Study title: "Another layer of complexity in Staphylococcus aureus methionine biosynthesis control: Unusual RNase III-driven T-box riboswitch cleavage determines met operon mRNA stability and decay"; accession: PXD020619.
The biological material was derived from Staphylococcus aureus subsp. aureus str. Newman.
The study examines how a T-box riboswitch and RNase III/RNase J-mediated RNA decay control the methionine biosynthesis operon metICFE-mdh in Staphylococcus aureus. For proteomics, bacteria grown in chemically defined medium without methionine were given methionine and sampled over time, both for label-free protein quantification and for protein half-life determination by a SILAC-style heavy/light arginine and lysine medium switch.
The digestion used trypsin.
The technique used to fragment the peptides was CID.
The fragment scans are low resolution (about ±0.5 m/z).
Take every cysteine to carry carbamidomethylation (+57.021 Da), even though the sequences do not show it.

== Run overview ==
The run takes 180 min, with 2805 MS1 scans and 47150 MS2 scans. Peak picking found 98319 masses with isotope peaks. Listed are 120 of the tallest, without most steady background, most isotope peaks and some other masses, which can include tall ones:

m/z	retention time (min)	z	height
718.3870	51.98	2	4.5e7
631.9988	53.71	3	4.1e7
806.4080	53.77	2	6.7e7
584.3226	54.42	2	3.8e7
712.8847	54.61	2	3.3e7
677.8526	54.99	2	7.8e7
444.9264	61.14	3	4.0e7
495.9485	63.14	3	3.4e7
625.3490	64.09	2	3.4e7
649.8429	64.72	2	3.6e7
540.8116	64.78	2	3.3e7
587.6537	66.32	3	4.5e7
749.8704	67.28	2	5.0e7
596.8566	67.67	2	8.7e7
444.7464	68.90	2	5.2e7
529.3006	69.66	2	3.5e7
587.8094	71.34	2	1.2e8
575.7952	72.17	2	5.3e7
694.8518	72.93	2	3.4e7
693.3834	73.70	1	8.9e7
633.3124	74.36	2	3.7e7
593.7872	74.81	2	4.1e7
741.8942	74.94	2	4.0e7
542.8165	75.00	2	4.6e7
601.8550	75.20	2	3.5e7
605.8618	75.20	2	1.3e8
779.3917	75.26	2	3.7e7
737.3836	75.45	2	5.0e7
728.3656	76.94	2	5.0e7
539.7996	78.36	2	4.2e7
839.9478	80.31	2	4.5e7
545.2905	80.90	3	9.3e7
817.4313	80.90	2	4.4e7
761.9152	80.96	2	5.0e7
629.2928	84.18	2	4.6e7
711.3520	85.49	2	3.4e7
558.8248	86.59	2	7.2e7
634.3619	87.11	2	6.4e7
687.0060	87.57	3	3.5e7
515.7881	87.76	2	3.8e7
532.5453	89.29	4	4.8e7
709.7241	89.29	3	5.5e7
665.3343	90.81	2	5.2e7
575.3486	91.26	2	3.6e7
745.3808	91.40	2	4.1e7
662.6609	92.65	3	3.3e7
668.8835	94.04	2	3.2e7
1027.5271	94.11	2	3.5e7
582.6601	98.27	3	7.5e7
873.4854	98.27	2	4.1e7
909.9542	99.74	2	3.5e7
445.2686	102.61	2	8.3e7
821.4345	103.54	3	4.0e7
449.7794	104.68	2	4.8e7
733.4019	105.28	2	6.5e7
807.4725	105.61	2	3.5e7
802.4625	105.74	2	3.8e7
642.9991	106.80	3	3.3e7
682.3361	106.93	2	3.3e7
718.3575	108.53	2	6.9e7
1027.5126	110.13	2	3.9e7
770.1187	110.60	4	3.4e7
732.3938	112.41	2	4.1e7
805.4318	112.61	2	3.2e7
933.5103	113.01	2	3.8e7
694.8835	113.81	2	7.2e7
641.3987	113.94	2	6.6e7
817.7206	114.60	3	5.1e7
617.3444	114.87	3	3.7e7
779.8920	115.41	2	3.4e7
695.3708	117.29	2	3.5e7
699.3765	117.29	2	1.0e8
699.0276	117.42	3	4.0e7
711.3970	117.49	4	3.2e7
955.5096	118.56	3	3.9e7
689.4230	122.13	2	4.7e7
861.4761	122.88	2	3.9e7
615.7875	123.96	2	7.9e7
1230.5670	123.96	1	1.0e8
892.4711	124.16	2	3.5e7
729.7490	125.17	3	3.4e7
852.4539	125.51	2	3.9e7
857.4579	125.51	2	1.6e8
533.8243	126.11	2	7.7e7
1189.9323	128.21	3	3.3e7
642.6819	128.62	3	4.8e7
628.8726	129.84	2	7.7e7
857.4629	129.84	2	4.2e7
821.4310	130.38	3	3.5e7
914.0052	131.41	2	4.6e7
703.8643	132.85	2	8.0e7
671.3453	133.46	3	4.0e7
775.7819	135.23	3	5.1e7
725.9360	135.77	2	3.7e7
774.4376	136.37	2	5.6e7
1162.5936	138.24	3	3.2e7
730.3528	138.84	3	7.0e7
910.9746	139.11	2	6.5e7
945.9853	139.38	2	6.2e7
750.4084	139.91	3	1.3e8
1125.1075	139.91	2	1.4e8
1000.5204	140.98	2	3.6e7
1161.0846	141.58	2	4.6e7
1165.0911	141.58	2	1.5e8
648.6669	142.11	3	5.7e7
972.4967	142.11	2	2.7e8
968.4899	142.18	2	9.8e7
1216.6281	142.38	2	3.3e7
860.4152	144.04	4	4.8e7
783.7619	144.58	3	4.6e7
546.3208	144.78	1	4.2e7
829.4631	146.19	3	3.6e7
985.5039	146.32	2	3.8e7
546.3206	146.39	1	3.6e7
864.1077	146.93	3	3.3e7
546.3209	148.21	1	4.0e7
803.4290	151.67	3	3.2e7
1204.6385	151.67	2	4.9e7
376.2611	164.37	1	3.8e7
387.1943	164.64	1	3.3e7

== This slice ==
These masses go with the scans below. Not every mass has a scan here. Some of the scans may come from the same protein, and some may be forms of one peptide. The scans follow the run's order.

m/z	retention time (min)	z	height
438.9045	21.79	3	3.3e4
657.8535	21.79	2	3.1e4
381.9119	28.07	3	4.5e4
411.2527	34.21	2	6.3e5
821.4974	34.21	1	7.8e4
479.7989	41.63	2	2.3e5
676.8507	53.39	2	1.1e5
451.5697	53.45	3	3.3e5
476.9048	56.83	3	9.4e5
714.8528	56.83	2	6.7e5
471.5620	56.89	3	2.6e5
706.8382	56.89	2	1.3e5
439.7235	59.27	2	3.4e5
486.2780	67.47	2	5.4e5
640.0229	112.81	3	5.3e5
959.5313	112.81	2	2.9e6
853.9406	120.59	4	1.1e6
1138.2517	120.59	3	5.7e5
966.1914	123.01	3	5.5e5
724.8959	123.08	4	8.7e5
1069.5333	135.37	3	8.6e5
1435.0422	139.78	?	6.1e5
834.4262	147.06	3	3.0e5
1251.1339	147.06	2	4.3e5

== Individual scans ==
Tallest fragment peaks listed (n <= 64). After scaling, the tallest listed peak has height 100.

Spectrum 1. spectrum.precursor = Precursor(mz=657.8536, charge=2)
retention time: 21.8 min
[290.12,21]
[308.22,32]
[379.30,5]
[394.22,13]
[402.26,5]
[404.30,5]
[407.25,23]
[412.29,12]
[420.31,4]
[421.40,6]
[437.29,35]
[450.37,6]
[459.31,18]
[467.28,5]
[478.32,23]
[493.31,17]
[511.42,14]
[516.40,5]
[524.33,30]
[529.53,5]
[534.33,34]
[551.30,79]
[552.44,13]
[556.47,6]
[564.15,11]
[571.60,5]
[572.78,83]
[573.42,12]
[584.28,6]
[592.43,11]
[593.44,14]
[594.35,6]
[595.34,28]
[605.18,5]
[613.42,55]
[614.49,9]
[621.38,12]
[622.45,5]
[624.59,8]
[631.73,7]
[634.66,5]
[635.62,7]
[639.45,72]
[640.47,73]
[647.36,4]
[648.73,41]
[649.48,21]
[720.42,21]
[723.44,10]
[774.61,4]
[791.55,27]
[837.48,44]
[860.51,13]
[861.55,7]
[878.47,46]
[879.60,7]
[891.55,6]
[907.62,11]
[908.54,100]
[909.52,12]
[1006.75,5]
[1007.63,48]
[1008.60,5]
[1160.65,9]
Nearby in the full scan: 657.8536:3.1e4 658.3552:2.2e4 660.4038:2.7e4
Assignments: 437.29 -> y4, 524.33 -> y5, 595.34 -> y6, 723.44 -> y7, 837.48 -> y8, 908.54 -> y9, 1007.63 -> y10, 572.78 -> y11 2+, 308.22 -> b3, 407.25 -> b4, 478.32 -> b5, 592.43 -> b6, 720.42 -> b7, 791.55 -> b8, 878.47 -> b9, 1160.65 -> b12, 420.31 -> y4-NH3, 891.55 -> y9-NH3, 290.12 -> b3-H2O, 860.51 -> b9-H2O, 379.30 -> a4, 450.37 -> a5, 648.73 -> p-H2O 2+, 879.60 -> b9 M+1, 909.52 -> y9 M+1, 1008.60 -> y10 M+1
Ranked matches:
1. GLHVANQASPNAK(+8): 99%

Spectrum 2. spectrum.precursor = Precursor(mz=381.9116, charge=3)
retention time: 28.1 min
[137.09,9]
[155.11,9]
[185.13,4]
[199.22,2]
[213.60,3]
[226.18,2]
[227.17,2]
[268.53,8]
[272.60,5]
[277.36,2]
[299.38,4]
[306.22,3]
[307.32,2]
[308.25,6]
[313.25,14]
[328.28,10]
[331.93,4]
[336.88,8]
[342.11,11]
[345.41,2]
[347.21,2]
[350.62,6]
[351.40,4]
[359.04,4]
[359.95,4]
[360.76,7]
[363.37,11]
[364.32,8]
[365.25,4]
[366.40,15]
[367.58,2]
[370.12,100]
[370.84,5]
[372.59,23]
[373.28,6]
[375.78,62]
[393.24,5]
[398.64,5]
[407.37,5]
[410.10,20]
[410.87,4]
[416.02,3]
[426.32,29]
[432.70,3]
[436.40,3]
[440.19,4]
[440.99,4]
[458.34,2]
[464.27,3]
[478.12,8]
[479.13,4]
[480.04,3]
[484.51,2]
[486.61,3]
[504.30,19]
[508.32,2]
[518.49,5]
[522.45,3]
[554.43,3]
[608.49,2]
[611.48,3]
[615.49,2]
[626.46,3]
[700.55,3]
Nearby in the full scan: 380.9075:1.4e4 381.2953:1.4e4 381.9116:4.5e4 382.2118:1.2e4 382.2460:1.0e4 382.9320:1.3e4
Assignments: 185.13 -> y1, 313.25 -> y2, 426.32 -> y3, 554.43 -> y4, 611.48 -> y5, 504.30 -> y8 2+, 336.88 -> y8 3+, 137.09 -> b2 2+, 375.78 -> p-H2O 3+
Ranked matches:
1. K(+8)K(+8)LFGQLQR(+10): 99%

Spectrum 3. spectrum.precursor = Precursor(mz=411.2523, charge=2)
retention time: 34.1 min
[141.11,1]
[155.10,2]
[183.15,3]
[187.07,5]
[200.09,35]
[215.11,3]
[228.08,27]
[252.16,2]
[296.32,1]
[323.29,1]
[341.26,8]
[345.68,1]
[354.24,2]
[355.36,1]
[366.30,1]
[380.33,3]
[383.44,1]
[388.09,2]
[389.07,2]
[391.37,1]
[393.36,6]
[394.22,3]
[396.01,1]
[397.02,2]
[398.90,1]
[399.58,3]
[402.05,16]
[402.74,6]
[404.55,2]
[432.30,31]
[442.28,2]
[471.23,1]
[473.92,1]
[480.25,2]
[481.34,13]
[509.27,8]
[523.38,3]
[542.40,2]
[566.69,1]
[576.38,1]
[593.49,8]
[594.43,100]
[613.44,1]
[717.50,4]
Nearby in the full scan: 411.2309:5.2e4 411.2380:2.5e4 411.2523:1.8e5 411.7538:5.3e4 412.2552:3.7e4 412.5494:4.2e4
Assignments: 155.10 -> y1, 252.16 -> y2, 380.33 -> y3, 481.34 -> y4, 594.43 -> y5, 354.24 -> y6 2+, 228.08 -> b2, 341.26 -> b3, 442.28 -> b4, 200.09 -> a2, 402.05 -> p-H2O 2+
Ranked matches:
1. NILTQPK(+8): 99%

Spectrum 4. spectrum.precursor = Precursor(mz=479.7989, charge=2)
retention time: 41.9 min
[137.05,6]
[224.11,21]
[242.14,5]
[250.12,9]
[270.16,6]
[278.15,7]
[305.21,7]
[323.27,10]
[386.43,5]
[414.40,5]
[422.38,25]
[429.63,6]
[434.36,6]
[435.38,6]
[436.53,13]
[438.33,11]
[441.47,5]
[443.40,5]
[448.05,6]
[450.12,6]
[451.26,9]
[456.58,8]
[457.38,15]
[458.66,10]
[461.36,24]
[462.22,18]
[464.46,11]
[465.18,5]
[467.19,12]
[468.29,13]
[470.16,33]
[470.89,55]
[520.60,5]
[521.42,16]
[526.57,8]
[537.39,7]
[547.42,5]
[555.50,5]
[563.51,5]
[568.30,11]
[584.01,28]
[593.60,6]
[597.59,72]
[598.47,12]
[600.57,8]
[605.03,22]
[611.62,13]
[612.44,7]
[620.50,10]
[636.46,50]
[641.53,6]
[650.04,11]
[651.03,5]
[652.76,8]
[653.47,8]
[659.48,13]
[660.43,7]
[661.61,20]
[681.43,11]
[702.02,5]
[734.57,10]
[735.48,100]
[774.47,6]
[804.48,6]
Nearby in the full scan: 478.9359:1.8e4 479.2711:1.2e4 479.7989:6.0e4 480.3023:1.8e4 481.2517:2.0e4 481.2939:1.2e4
Assignments: 422.38 -> y4, 521.42 -> y5, 636.46 -> y6, 735.48 -> y7, 436.53 -> y8 2+, 224.11 -> b2, 323.27 -> b3, 438.33 -> b4, 537.39 -> b5, 804.48 -> b8, 305.21 -> b3-H2O, 470.89 -> p-H2O 2+
Ranked matches:
1. SK(+8)VDVPGLK(+8): 99%

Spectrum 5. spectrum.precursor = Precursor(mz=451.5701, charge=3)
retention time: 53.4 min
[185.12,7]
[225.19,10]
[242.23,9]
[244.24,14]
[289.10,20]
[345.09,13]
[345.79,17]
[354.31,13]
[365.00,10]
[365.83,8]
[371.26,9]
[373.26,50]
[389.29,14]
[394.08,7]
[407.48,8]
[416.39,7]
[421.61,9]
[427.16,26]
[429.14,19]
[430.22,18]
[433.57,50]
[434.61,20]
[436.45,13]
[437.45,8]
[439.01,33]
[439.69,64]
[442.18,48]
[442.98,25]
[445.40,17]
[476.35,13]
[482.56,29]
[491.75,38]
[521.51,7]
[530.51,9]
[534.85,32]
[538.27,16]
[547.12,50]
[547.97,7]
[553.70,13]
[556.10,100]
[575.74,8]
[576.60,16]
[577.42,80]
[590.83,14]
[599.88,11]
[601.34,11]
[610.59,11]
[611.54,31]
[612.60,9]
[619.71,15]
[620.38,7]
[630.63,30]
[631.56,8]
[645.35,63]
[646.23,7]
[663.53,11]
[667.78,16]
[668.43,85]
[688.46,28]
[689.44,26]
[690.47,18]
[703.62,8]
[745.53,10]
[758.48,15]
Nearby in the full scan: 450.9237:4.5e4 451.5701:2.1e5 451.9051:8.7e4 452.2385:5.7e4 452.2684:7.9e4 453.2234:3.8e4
Assignments: 389.29 -> y3, 476.35 -> y4, 577.42 -> y5, 289.10 -> y5 2+, 345.79 -> y6 2+, 427.16 -> y7 2+, 491.75 -> y8 2+, 556.10 -> y9 2+, 242.23 -> b2, 439.69 -> b7 2+, 599.88 -> b10 2+, 371.26 -> b3 or y3-H2O
Ranked matches:
1. QLEEYITSPHK(+8): 99%

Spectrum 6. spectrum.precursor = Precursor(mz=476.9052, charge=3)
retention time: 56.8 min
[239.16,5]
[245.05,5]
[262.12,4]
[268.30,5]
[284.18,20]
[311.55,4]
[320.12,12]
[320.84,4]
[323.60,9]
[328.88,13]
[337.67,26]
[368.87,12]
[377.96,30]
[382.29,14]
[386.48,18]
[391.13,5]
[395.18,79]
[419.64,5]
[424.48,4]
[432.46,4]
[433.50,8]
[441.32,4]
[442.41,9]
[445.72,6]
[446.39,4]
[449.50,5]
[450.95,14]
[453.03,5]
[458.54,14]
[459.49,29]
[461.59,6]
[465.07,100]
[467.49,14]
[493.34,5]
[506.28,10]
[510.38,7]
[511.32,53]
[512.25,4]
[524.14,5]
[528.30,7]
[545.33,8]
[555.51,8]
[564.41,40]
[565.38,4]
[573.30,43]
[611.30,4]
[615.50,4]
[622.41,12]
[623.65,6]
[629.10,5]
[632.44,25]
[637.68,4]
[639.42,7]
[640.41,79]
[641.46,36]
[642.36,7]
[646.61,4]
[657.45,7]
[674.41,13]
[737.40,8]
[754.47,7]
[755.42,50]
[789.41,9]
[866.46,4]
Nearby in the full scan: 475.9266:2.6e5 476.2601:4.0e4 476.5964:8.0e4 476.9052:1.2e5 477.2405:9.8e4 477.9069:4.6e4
Assignments: 268.30 -> y2, 382.29 -> y3, 511.32 -> y4, 640.41 -> y5, 320.84 -> y5 2+, 755.42 -> y6, 377.96 -> y6 2+, 573.30 -> y9 2+, 284.18 -> b2, 545.33 -> b4, 674.41 -> b5, 337.67 -> b5 2+, 789.41 -> b6, 395.18 -> b6 2+, 493.34 -> y4-H2O, 622.41 -> y5-H2O, 737.40 -> y6-H2O, 866.46 -> y7-H2O, 564.41 -> y9-H2O 2+, 632.44 -> y10-H2O 2+, 528.30 -> b4-NH3, 328.88 -> b5-H2O 2+, 450.95 -> b7-H2O 2+, 512.25 -> y4 M+1
Ranked matches:
1. FK(+8)FNEDEENLK(+8): 99%

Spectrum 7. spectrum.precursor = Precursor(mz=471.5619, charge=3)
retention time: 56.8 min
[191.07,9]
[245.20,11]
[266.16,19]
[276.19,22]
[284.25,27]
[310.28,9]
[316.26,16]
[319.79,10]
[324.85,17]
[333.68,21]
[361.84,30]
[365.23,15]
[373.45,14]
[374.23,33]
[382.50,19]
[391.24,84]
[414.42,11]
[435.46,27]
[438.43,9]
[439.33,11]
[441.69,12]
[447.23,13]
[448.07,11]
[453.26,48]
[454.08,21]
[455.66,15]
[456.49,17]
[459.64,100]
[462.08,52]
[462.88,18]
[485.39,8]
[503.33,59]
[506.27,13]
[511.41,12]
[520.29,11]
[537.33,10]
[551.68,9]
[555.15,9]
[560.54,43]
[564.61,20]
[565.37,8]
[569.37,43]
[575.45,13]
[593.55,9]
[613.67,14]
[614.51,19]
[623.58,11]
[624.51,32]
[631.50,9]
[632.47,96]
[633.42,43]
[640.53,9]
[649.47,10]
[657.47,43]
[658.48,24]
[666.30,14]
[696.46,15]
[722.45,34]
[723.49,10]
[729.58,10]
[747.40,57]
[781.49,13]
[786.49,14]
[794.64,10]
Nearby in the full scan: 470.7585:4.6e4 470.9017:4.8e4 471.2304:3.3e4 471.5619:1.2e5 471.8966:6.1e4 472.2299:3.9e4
Assignments: 374.23 -> y3, 503.33 -> y4, 632.47 -> y5, 747.40 -> y6, 569.37 -> y9 2+, 276.19 -> b2, 537.33 -> b4, 666.30 -> b5, 333.68 -> b5 2+, 391.24 -> b6 2+, 455.66 -> b7 2+, 520.29 -> b8 2+ or b4-NH3
Ranked matches:
1. FKFNEDEENLK: 99%

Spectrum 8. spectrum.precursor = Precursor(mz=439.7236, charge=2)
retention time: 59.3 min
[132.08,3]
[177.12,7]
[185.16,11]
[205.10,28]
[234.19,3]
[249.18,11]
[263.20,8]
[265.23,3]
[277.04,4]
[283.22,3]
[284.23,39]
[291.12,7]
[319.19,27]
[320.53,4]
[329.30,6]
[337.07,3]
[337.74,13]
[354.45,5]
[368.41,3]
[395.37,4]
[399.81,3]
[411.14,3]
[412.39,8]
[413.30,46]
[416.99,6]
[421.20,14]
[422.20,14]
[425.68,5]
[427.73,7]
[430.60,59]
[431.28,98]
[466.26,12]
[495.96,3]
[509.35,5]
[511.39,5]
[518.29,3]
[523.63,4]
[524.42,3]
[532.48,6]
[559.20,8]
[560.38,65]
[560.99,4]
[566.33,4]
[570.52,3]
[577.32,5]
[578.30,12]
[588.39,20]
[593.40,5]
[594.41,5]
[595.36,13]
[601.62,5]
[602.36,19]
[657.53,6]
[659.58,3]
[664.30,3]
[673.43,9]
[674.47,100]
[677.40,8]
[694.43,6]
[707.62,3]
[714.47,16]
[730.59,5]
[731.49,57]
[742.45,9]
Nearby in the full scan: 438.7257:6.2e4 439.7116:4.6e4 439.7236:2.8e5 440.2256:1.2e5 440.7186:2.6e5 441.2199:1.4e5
Assignments: 185.16 -> y1, 284.23 -> y2, 602.36 -> y6, 731.49 -> y7, 595.36 -> b6, 694.43 -> b7, 413.30 -> y3-H2O, 577.32 -> b6-H2O, 249.18 -> a2, 430.60 -> p-H2O 2+
Ranked matches:
1. FEGGGFVR(+10): 95%

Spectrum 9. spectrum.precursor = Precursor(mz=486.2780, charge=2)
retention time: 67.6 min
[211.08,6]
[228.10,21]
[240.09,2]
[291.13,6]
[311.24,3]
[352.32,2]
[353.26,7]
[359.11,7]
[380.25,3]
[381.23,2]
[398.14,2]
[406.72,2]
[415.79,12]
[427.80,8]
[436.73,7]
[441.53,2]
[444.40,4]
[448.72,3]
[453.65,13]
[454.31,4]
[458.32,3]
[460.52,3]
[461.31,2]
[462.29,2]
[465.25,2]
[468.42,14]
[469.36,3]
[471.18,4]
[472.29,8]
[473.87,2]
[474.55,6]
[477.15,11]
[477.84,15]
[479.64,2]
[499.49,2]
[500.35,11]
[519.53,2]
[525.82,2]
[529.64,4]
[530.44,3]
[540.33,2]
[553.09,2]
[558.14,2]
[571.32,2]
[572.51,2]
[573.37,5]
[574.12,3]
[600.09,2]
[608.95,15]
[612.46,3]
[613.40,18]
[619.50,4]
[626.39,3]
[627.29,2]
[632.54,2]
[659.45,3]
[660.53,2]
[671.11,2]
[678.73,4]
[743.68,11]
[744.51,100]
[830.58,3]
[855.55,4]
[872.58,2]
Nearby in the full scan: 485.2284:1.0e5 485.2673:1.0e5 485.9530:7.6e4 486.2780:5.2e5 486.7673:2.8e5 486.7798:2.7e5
Assignments: 353.26 -> y3, 500.35 -> y4, 613.40 -> y5, 744.51 -> y6, 436.73 -> y7 2+, 228.10 -> b2, 359.11 -> b3, 472.29 -> b4, 855.55 -> y7-NH3, 427.80 -> y7-H2O 2+, 211.08 -> b2-NH3, 454.31 -> b4-H2O, 477.15 -> p-H2O 2+
Ranked matches:
1. VQMIFPTK(+8): 99%

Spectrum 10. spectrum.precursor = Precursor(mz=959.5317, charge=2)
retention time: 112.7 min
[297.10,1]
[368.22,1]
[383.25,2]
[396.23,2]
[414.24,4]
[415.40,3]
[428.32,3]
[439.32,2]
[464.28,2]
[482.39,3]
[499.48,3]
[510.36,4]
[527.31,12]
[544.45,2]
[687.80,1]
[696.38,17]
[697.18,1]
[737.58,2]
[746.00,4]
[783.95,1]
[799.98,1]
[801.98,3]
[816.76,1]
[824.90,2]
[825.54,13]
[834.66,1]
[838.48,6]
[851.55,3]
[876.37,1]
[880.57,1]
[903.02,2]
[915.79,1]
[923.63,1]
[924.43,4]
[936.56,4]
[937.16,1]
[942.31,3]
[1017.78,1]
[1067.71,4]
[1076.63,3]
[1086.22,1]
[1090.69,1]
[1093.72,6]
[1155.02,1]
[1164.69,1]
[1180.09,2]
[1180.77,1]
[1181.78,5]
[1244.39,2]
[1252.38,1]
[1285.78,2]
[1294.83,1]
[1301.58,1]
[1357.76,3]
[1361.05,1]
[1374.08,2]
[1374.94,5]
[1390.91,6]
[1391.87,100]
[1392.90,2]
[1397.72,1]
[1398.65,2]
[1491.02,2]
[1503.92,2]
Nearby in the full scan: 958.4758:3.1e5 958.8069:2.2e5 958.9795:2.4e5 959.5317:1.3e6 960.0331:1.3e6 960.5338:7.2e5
Assignments: 415.40 -> y3, 544.45 -> y4, 825.54 -> y7, 1067.71 -> y9, 1181.78 -> y10, 1391.87 -> y12, 696.38 -> y12 2+, 1491.02 -> y13, 746.00 -> y13 2+, 838.48 -> y15 2+, 428.32 -> b4, 527.31 -> b5, 737.58 -> b7, 851.55 -> b8, 1093.72 -> b10, 1503.92 -> b14, 936.56 -> y8-NH3, 510.36 -> b5-NH3, 1076.63 -> b10-NH3, 1357.76 -> b13-NH3, 499.48 -> a5, 1392.90 -> y12 M+1
Ranked matches:
1. IEANVPLNNQPALELFK(+8): 99%

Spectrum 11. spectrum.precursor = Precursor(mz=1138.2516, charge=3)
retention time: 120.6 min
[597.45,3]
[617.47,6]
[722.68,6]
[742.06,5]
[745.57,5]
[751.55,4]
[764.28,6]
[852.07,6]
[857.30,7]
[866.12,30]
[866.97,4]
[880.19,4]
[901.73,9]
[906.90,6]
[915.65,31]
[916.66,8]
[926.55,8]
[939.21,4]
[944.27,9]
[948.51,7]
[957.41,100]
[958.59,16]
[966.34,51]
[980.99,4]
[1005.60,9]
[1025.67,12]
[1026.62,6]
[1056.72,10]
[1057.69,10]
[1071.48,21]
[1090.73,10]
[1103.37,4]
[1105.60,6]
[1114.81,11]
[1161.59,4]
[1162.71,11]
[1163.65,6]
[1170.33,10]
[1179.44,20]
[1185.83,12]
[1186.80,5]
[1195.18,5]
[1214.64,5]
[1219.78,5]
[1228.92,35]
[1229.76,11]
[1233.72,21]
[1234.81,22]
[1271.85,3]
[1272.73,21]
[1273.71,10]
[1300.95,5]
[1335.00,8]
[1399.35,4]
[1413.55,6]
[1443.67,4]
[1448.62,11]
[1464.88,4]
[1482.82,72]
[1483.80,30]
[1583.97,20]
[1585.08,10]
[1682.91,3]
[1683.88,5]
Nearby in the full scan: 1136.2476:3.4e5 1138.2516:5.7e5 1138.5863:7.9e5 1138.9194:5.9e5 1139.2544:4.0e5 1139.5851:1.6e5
Assignments: 617.47 -> y5, 745.57 -> y6, 1056.72 -> y9, 1272.73 -> y11, 1482.82 -> y13, 742.06 -> y13 2+, 1682.91 -> y15, 1090.73 -> y20 2+, 1300.95 -> y24 2+, 926.55 -> b9, 1025.67 -> b10, 1162.71 -> b11, 1233.72 -> b12, 722.68 -> b14 2+, 866.12 -> b17 2+, 915.65 -> b18 2+, 966.34 -> b19 2+, 1071.48 -> b21 2+, 1114.81 -> b22 2+, 1179.44 -> b23 2+, 1228.92 -> b24 2+, 1335.00 -> b26 2+, 1448.62 -> b28 2+, 1464.88 -> y13-H2O, 1005.60 -> b20-H2O 2+, 1170.33 -> b23-H2O 2+, 1219.78 -> b24-H2O 2+, 957.41 -> y8 or b19-H2O 2+, 1185.83 -> y10 or y22-H2O 2+, 1583.97 -> y14 or b16-H2O, 1026.62 -> b10 M+1, 1163.65 -> b11 M+1, 1273.71 -> y11 M+1, 1483.80 -> y13 M+1
Ranked matches:
1. SATSELSHIVHAPLTGEVTPLSEVPDQVFSEK(+8): 99%

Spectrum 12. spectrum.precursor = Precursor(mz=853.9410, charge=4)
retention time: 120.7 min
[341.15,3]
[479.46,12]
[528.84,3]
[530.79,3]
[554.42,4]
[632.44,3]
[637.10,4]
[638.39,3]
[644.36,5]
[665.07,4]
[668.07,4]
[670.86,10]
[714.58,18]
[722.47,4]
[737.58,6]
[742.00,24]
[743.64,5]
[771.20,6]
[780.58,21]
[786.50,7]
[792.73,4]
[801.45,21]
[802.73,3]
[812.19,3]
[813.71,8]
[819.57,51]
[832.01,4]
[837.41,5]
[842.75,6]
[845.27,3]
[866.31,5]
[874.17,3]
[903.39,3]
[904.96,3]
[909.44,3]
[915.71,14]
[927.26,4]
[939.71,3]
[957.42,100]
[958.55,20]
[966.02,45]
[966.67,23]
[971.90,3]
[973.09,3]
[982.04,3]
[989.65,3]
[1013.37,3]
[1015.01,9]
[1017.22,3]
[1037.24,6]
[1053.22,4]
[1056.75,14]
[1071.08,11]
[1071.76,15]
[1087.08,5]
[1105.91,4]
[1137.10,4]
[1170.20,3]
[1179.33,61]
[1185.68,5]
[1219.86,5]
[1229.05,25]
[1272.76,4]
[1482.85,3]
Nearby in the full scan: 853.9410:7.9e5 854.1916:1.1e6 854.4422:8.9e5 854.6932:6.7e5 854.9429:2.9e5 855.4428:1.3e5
The same neutral mass as scan 11, at another charge and at about the same time. Recurring here: that scan's b18 2+, b21 2+, b23 2+, b24 2+, y9, y11, y13 and y13 2+.
Assignments: 479.46 -> y8 2+, 1056.75 -> y9, 1185.68 -> y10, 1272.76 -> y11, 637.10 -> y11 2+, 1482.85 -> y13, 742.00 -> y13 2+, 801.45 -> b16 2+, 866.31 -> b17 2+, 915.71 -> b18 2+, 1071.08 -> b21 2+, 714.58 -> b21 3+, 1179.33 -> b23 2+, 1229.05 -> b24 2+, 819.57 -> b24 3+, 939.71 -> y8-H2O, 813.71 -> b8 or b24-H2O 3+, 957.42 -> y8 or b19-H2O 2+, 966.02 -> b19 2+ or b28 3+, 1015.01 -> b20 2+ or b29 3+
Ranked matches:
1. SATSELSHIVHAPLTGEVTPLSEVPDQVFSEK(+8): 90%

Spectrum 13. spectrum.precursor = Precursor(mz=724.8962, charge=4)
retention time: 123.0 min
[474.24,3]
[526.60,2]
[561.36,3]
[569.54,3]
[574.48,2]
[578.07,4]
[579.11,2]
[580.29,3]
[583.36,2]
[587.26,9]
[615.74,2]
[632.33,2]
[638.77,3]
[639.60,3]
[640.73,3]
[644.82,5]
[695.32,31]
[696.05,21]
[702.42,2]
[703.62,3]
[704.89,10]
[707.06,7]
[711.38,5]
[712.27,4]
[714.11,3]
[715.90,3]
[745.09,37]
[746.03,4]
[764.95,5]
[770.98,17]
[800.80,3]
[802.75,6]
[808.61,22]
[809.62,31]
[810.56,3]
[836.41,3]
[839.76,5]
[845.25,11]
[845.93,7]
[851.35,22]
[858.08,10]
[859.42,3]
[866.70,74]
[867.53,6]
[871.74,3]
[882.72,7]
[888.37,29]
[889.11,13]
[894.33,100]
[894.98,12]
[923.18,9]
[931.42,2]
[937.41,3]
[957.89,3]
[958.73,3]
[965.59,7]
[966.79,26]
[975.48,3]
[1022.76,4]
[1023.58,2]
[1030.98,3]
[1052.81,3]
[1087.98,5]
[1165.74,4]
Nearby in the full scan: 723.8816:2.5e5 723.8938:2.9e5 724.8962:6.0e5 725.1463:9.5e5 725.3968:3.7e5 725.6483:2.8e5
Assignments: 975.48 -> y9, 695.32 -> y13 2+, 745.09 -> y14 2+, 809.62 -> y15 2+, 866.70 -> y16 2+, 923.18 -> y17 2+, 966.79 -> y18 2+, 770.98 -> y21 3+, 851.35 -> y23 3+, 894.33 -> y24 3+, 474.24 -> b4, 587.26 -> b5, 836.41 -> b7, 965.59 -> b8, 1165.74 -> b10, 704.89 -> b12 2+, 888.37 -> y24-H2O 3+, 808.61 -> y22 3+ or a7
Ranked matches:
1. SEEQIK(+8)LESLNEVTEAIAANK(+8)DSILK(+8): 99%

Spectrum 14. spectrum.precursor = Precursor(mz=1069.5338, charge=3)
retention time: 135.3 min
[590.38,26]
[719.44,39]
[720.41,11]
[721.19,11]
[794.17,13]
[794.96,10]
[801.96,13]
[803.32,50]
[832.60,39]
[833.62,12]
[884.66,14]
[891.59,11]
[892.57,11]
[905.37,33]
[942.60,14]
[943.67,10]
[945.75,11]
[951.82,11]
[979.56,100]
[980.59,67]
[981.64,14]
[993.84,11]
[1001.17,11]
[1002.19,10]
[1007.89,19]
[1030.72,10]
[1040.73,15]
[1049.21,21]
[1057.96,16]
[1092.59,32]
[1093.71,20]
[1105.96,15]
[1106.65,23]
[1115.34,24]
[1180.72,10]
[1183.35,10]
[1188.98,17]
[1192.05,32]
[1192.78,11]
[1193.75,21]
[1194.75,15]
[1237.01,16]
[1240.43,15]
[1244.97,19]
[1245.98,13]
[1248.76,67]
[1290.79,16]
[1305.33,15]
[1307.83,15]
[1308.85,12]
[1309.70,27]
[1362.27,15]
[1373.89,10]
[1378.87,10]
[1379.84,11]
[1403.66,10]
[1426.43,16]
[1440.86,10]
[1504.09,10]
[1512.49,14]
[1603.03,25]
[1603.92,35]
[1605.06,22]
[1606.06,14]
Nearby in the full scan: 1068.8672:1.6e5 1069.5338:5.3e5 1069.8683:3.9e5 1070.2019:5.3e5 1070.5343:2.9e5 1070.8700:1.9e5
Assignments: 590.38 -> y4, 719.44 -> y5, 832.60 -> y6, 979.56 -> y7, 1092.59 -> y8, 1193.75 -> y9, 1307.83 -> y10, 1378.87 -> y11, 803.32 -> y13 2+, 1192.05 -> y19 2+, 1603.03 -> b14, 801.96 -> b14 2+, 1007.89 -> b18 2+, 1244.97 -> b22 2+, 1290.79 -> y10-NH3, 1049.21 -> b19-H2O 2+, 884.66 -> y14 2+ or a9, 833.62 -> y6 M+1, 980.59 -> y7 M+1, 1093.71 -> y8 M+1, 1194.75 -> y9 M+1, 1308.85 -> y10 M+1
Ranked matches:
1. GADIQNILSFEK(+8)DYPEANTIFLEQNYR(+10): 90%

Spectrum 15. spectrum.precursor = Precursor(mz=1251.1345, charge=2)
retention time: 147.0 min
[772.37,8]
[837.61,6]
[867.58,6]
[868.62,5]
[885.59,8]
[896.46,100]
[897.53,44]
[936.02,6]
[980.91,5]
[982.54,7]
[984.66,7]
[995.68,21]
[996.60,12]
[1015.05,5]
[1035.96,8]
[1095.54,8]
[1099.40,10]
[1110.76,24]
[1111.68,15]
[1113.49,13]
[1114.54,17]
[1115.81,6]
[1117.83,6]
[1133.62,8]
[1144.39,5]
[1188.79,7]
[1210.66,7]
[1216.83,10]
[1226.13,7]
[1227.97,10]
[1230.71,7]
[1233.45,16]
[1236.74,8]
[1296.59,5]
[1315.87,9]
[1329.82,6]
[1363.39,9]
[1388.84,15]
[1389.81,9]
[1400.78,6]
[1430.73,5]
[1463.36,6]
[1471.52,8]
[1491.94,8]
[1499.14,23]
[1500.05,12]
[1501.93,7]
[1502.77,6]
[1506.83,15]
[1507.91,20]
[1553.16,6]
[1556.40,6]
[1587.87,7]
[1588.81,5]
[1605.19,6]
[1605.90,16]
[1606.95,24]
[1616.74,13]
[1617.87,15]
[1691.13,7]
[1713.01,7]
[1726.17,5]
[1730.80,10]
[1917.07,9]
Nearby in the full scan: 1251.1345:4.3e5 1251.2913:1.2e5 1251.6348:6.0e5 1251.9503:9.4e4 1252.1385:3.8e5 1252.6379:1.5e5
Assignments: 896.46 -> y8, 995.68 -> y9, 1110.76 -> y10, 1388.84 -> y12, 1501.93 -> y13, 1616.74 -> y14, 772.37 -> b7, 885.59 -> b8, 1113.49 -> b10, 1506.83 -> b13, 1605.90 -> b14, 1713.01 -> y15-NH3, 867.58 -> b8-H2O, 982.54 -> b9-H2O, 1095.54 -> b10-H2O, 1587.87 -> b14-H2O, 897.53 -> y8 M+1, 996.60 -> y9 M+1, 1111.68 -> y10 M+1, 1389.81 -> y12 M+1, 1502.77 -> y13 M+1, 1588.81 -> b14-H2O M+1, 1617.87 -> y14 M+1
Ranked matches:
1. SIIEESLIDIMFDVPSNENVTK(+8): 90%

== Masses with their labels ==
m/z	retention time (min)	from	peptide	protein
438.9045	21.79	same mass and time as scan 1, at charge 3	GLHVANQASPNAK(+8)	Uncharacterized protein (A0A0H3KEM7)
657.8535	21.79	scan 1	GLHVANQASPNAK(+8)	Uncharacterized protein (A0A0H3KEM7)
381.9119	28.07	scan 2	K(+8)K(+8)LFGQLQR(+10)	ptsG (or a close relative)
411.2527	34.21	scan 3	NILTQPK(+8)	clpX
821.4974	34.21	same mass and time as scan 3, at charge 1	NILTQPK(+8)	clpX
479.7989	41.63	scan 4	SK(+8)VDVPGLK(+8)	ptsG
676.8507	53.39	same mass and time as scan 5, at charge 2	QLEEYITSPHK(+8)	Uncharacterized protein (A0A0H3KBD2)
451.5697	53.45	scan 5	QLEEYITSPHK(+8)	Uncharacterized protein (A0A0H3KBD2)
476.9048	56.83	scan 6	FK(+8)FNEDEENLK(+8)	clpX
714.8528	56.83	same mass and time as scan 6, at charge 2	FK(+8)FNEDEENLK(+8)	clpX
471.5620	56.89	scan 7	FKFNEDEENLK	clpX
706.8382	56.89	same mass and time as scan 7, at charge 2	FKFNEDEENLK	clpX
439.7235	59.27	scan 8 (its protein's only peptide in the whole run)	FEGGGFVR(+10)	betA (rests on one peptide)
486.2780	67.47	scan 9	VQMIFPTK(+8)	ptsG
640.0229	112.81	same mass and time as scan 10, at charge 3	IEANVPLNNQPALELFK(+8)	Uncharacterized protein (A0A0H3KBD2)
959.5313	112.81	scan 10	IEANVPLNNQPALELFK(+8)	Uncharacterized protein (A0A0H3KBD2)
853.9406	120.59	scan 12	SATSELSHIVHAPLTGEVTPLSEVPDQVFSEK(+8)	ptsG
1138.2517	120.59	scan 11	SATSELSHIVHAPLTGEVTPLSEVPDQVFSEK(+8)	ptsG
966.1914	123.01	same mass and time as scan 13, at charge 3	SEEQIK(+8)LESLNEVTEAIAANK(+8)DSILK(+8)	Uncharacterized protein (A0A0H3KEM7)
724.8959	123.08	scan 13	SEEQIK(+8)LESLNEVTEAIAANK(+8)DSILK(+8)	Uncharacterized protein (A0A0H3KEM7)
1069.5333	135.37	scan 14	GADIQNILSFEK(+8)DYPEANTIFLEQNYR(+10)	pcrA
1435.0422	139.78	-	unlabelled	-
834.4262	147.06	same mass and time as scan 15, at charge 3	SIIEESLIDIMFDVPSNENVTK(+8)	clpX
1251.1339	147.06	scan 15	SIIEESLIDIMFDVPSNENVTK(+8)	clpX

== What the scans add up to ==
- Scans 1 and 13: 2 peptides of Uncharacterized protein (NWMN_2209, A0A0H3KEM7). These scans cover residues 15-40 and 112-124 of its 157 residues.
- Scans 2, 4, 9, 11 and 12: 4 peptides of PTS system glucose-specific EIICBA component (ptsG, A6QDH3). These scans cover residues 3-11, 459-467, 526-557 and 580-587 of its 681 residues. 1 of the peptides could also come from a close relative.
- Scans 3, 6, 7 and 15: 3 peptides of ATP-dependent Clp protease ATP-binding subunit ClpX (clpX, A6QHK8). These scans cover residues 2-12, 318-324 and 368-389 of its 420 residues.
- Scans 5 and 10: 2 peptides of Uncharacterized protein (NWMN_0626, A0A0H3KBD2). These scans cover residues 47-57 and 121-137 of its 168 residues.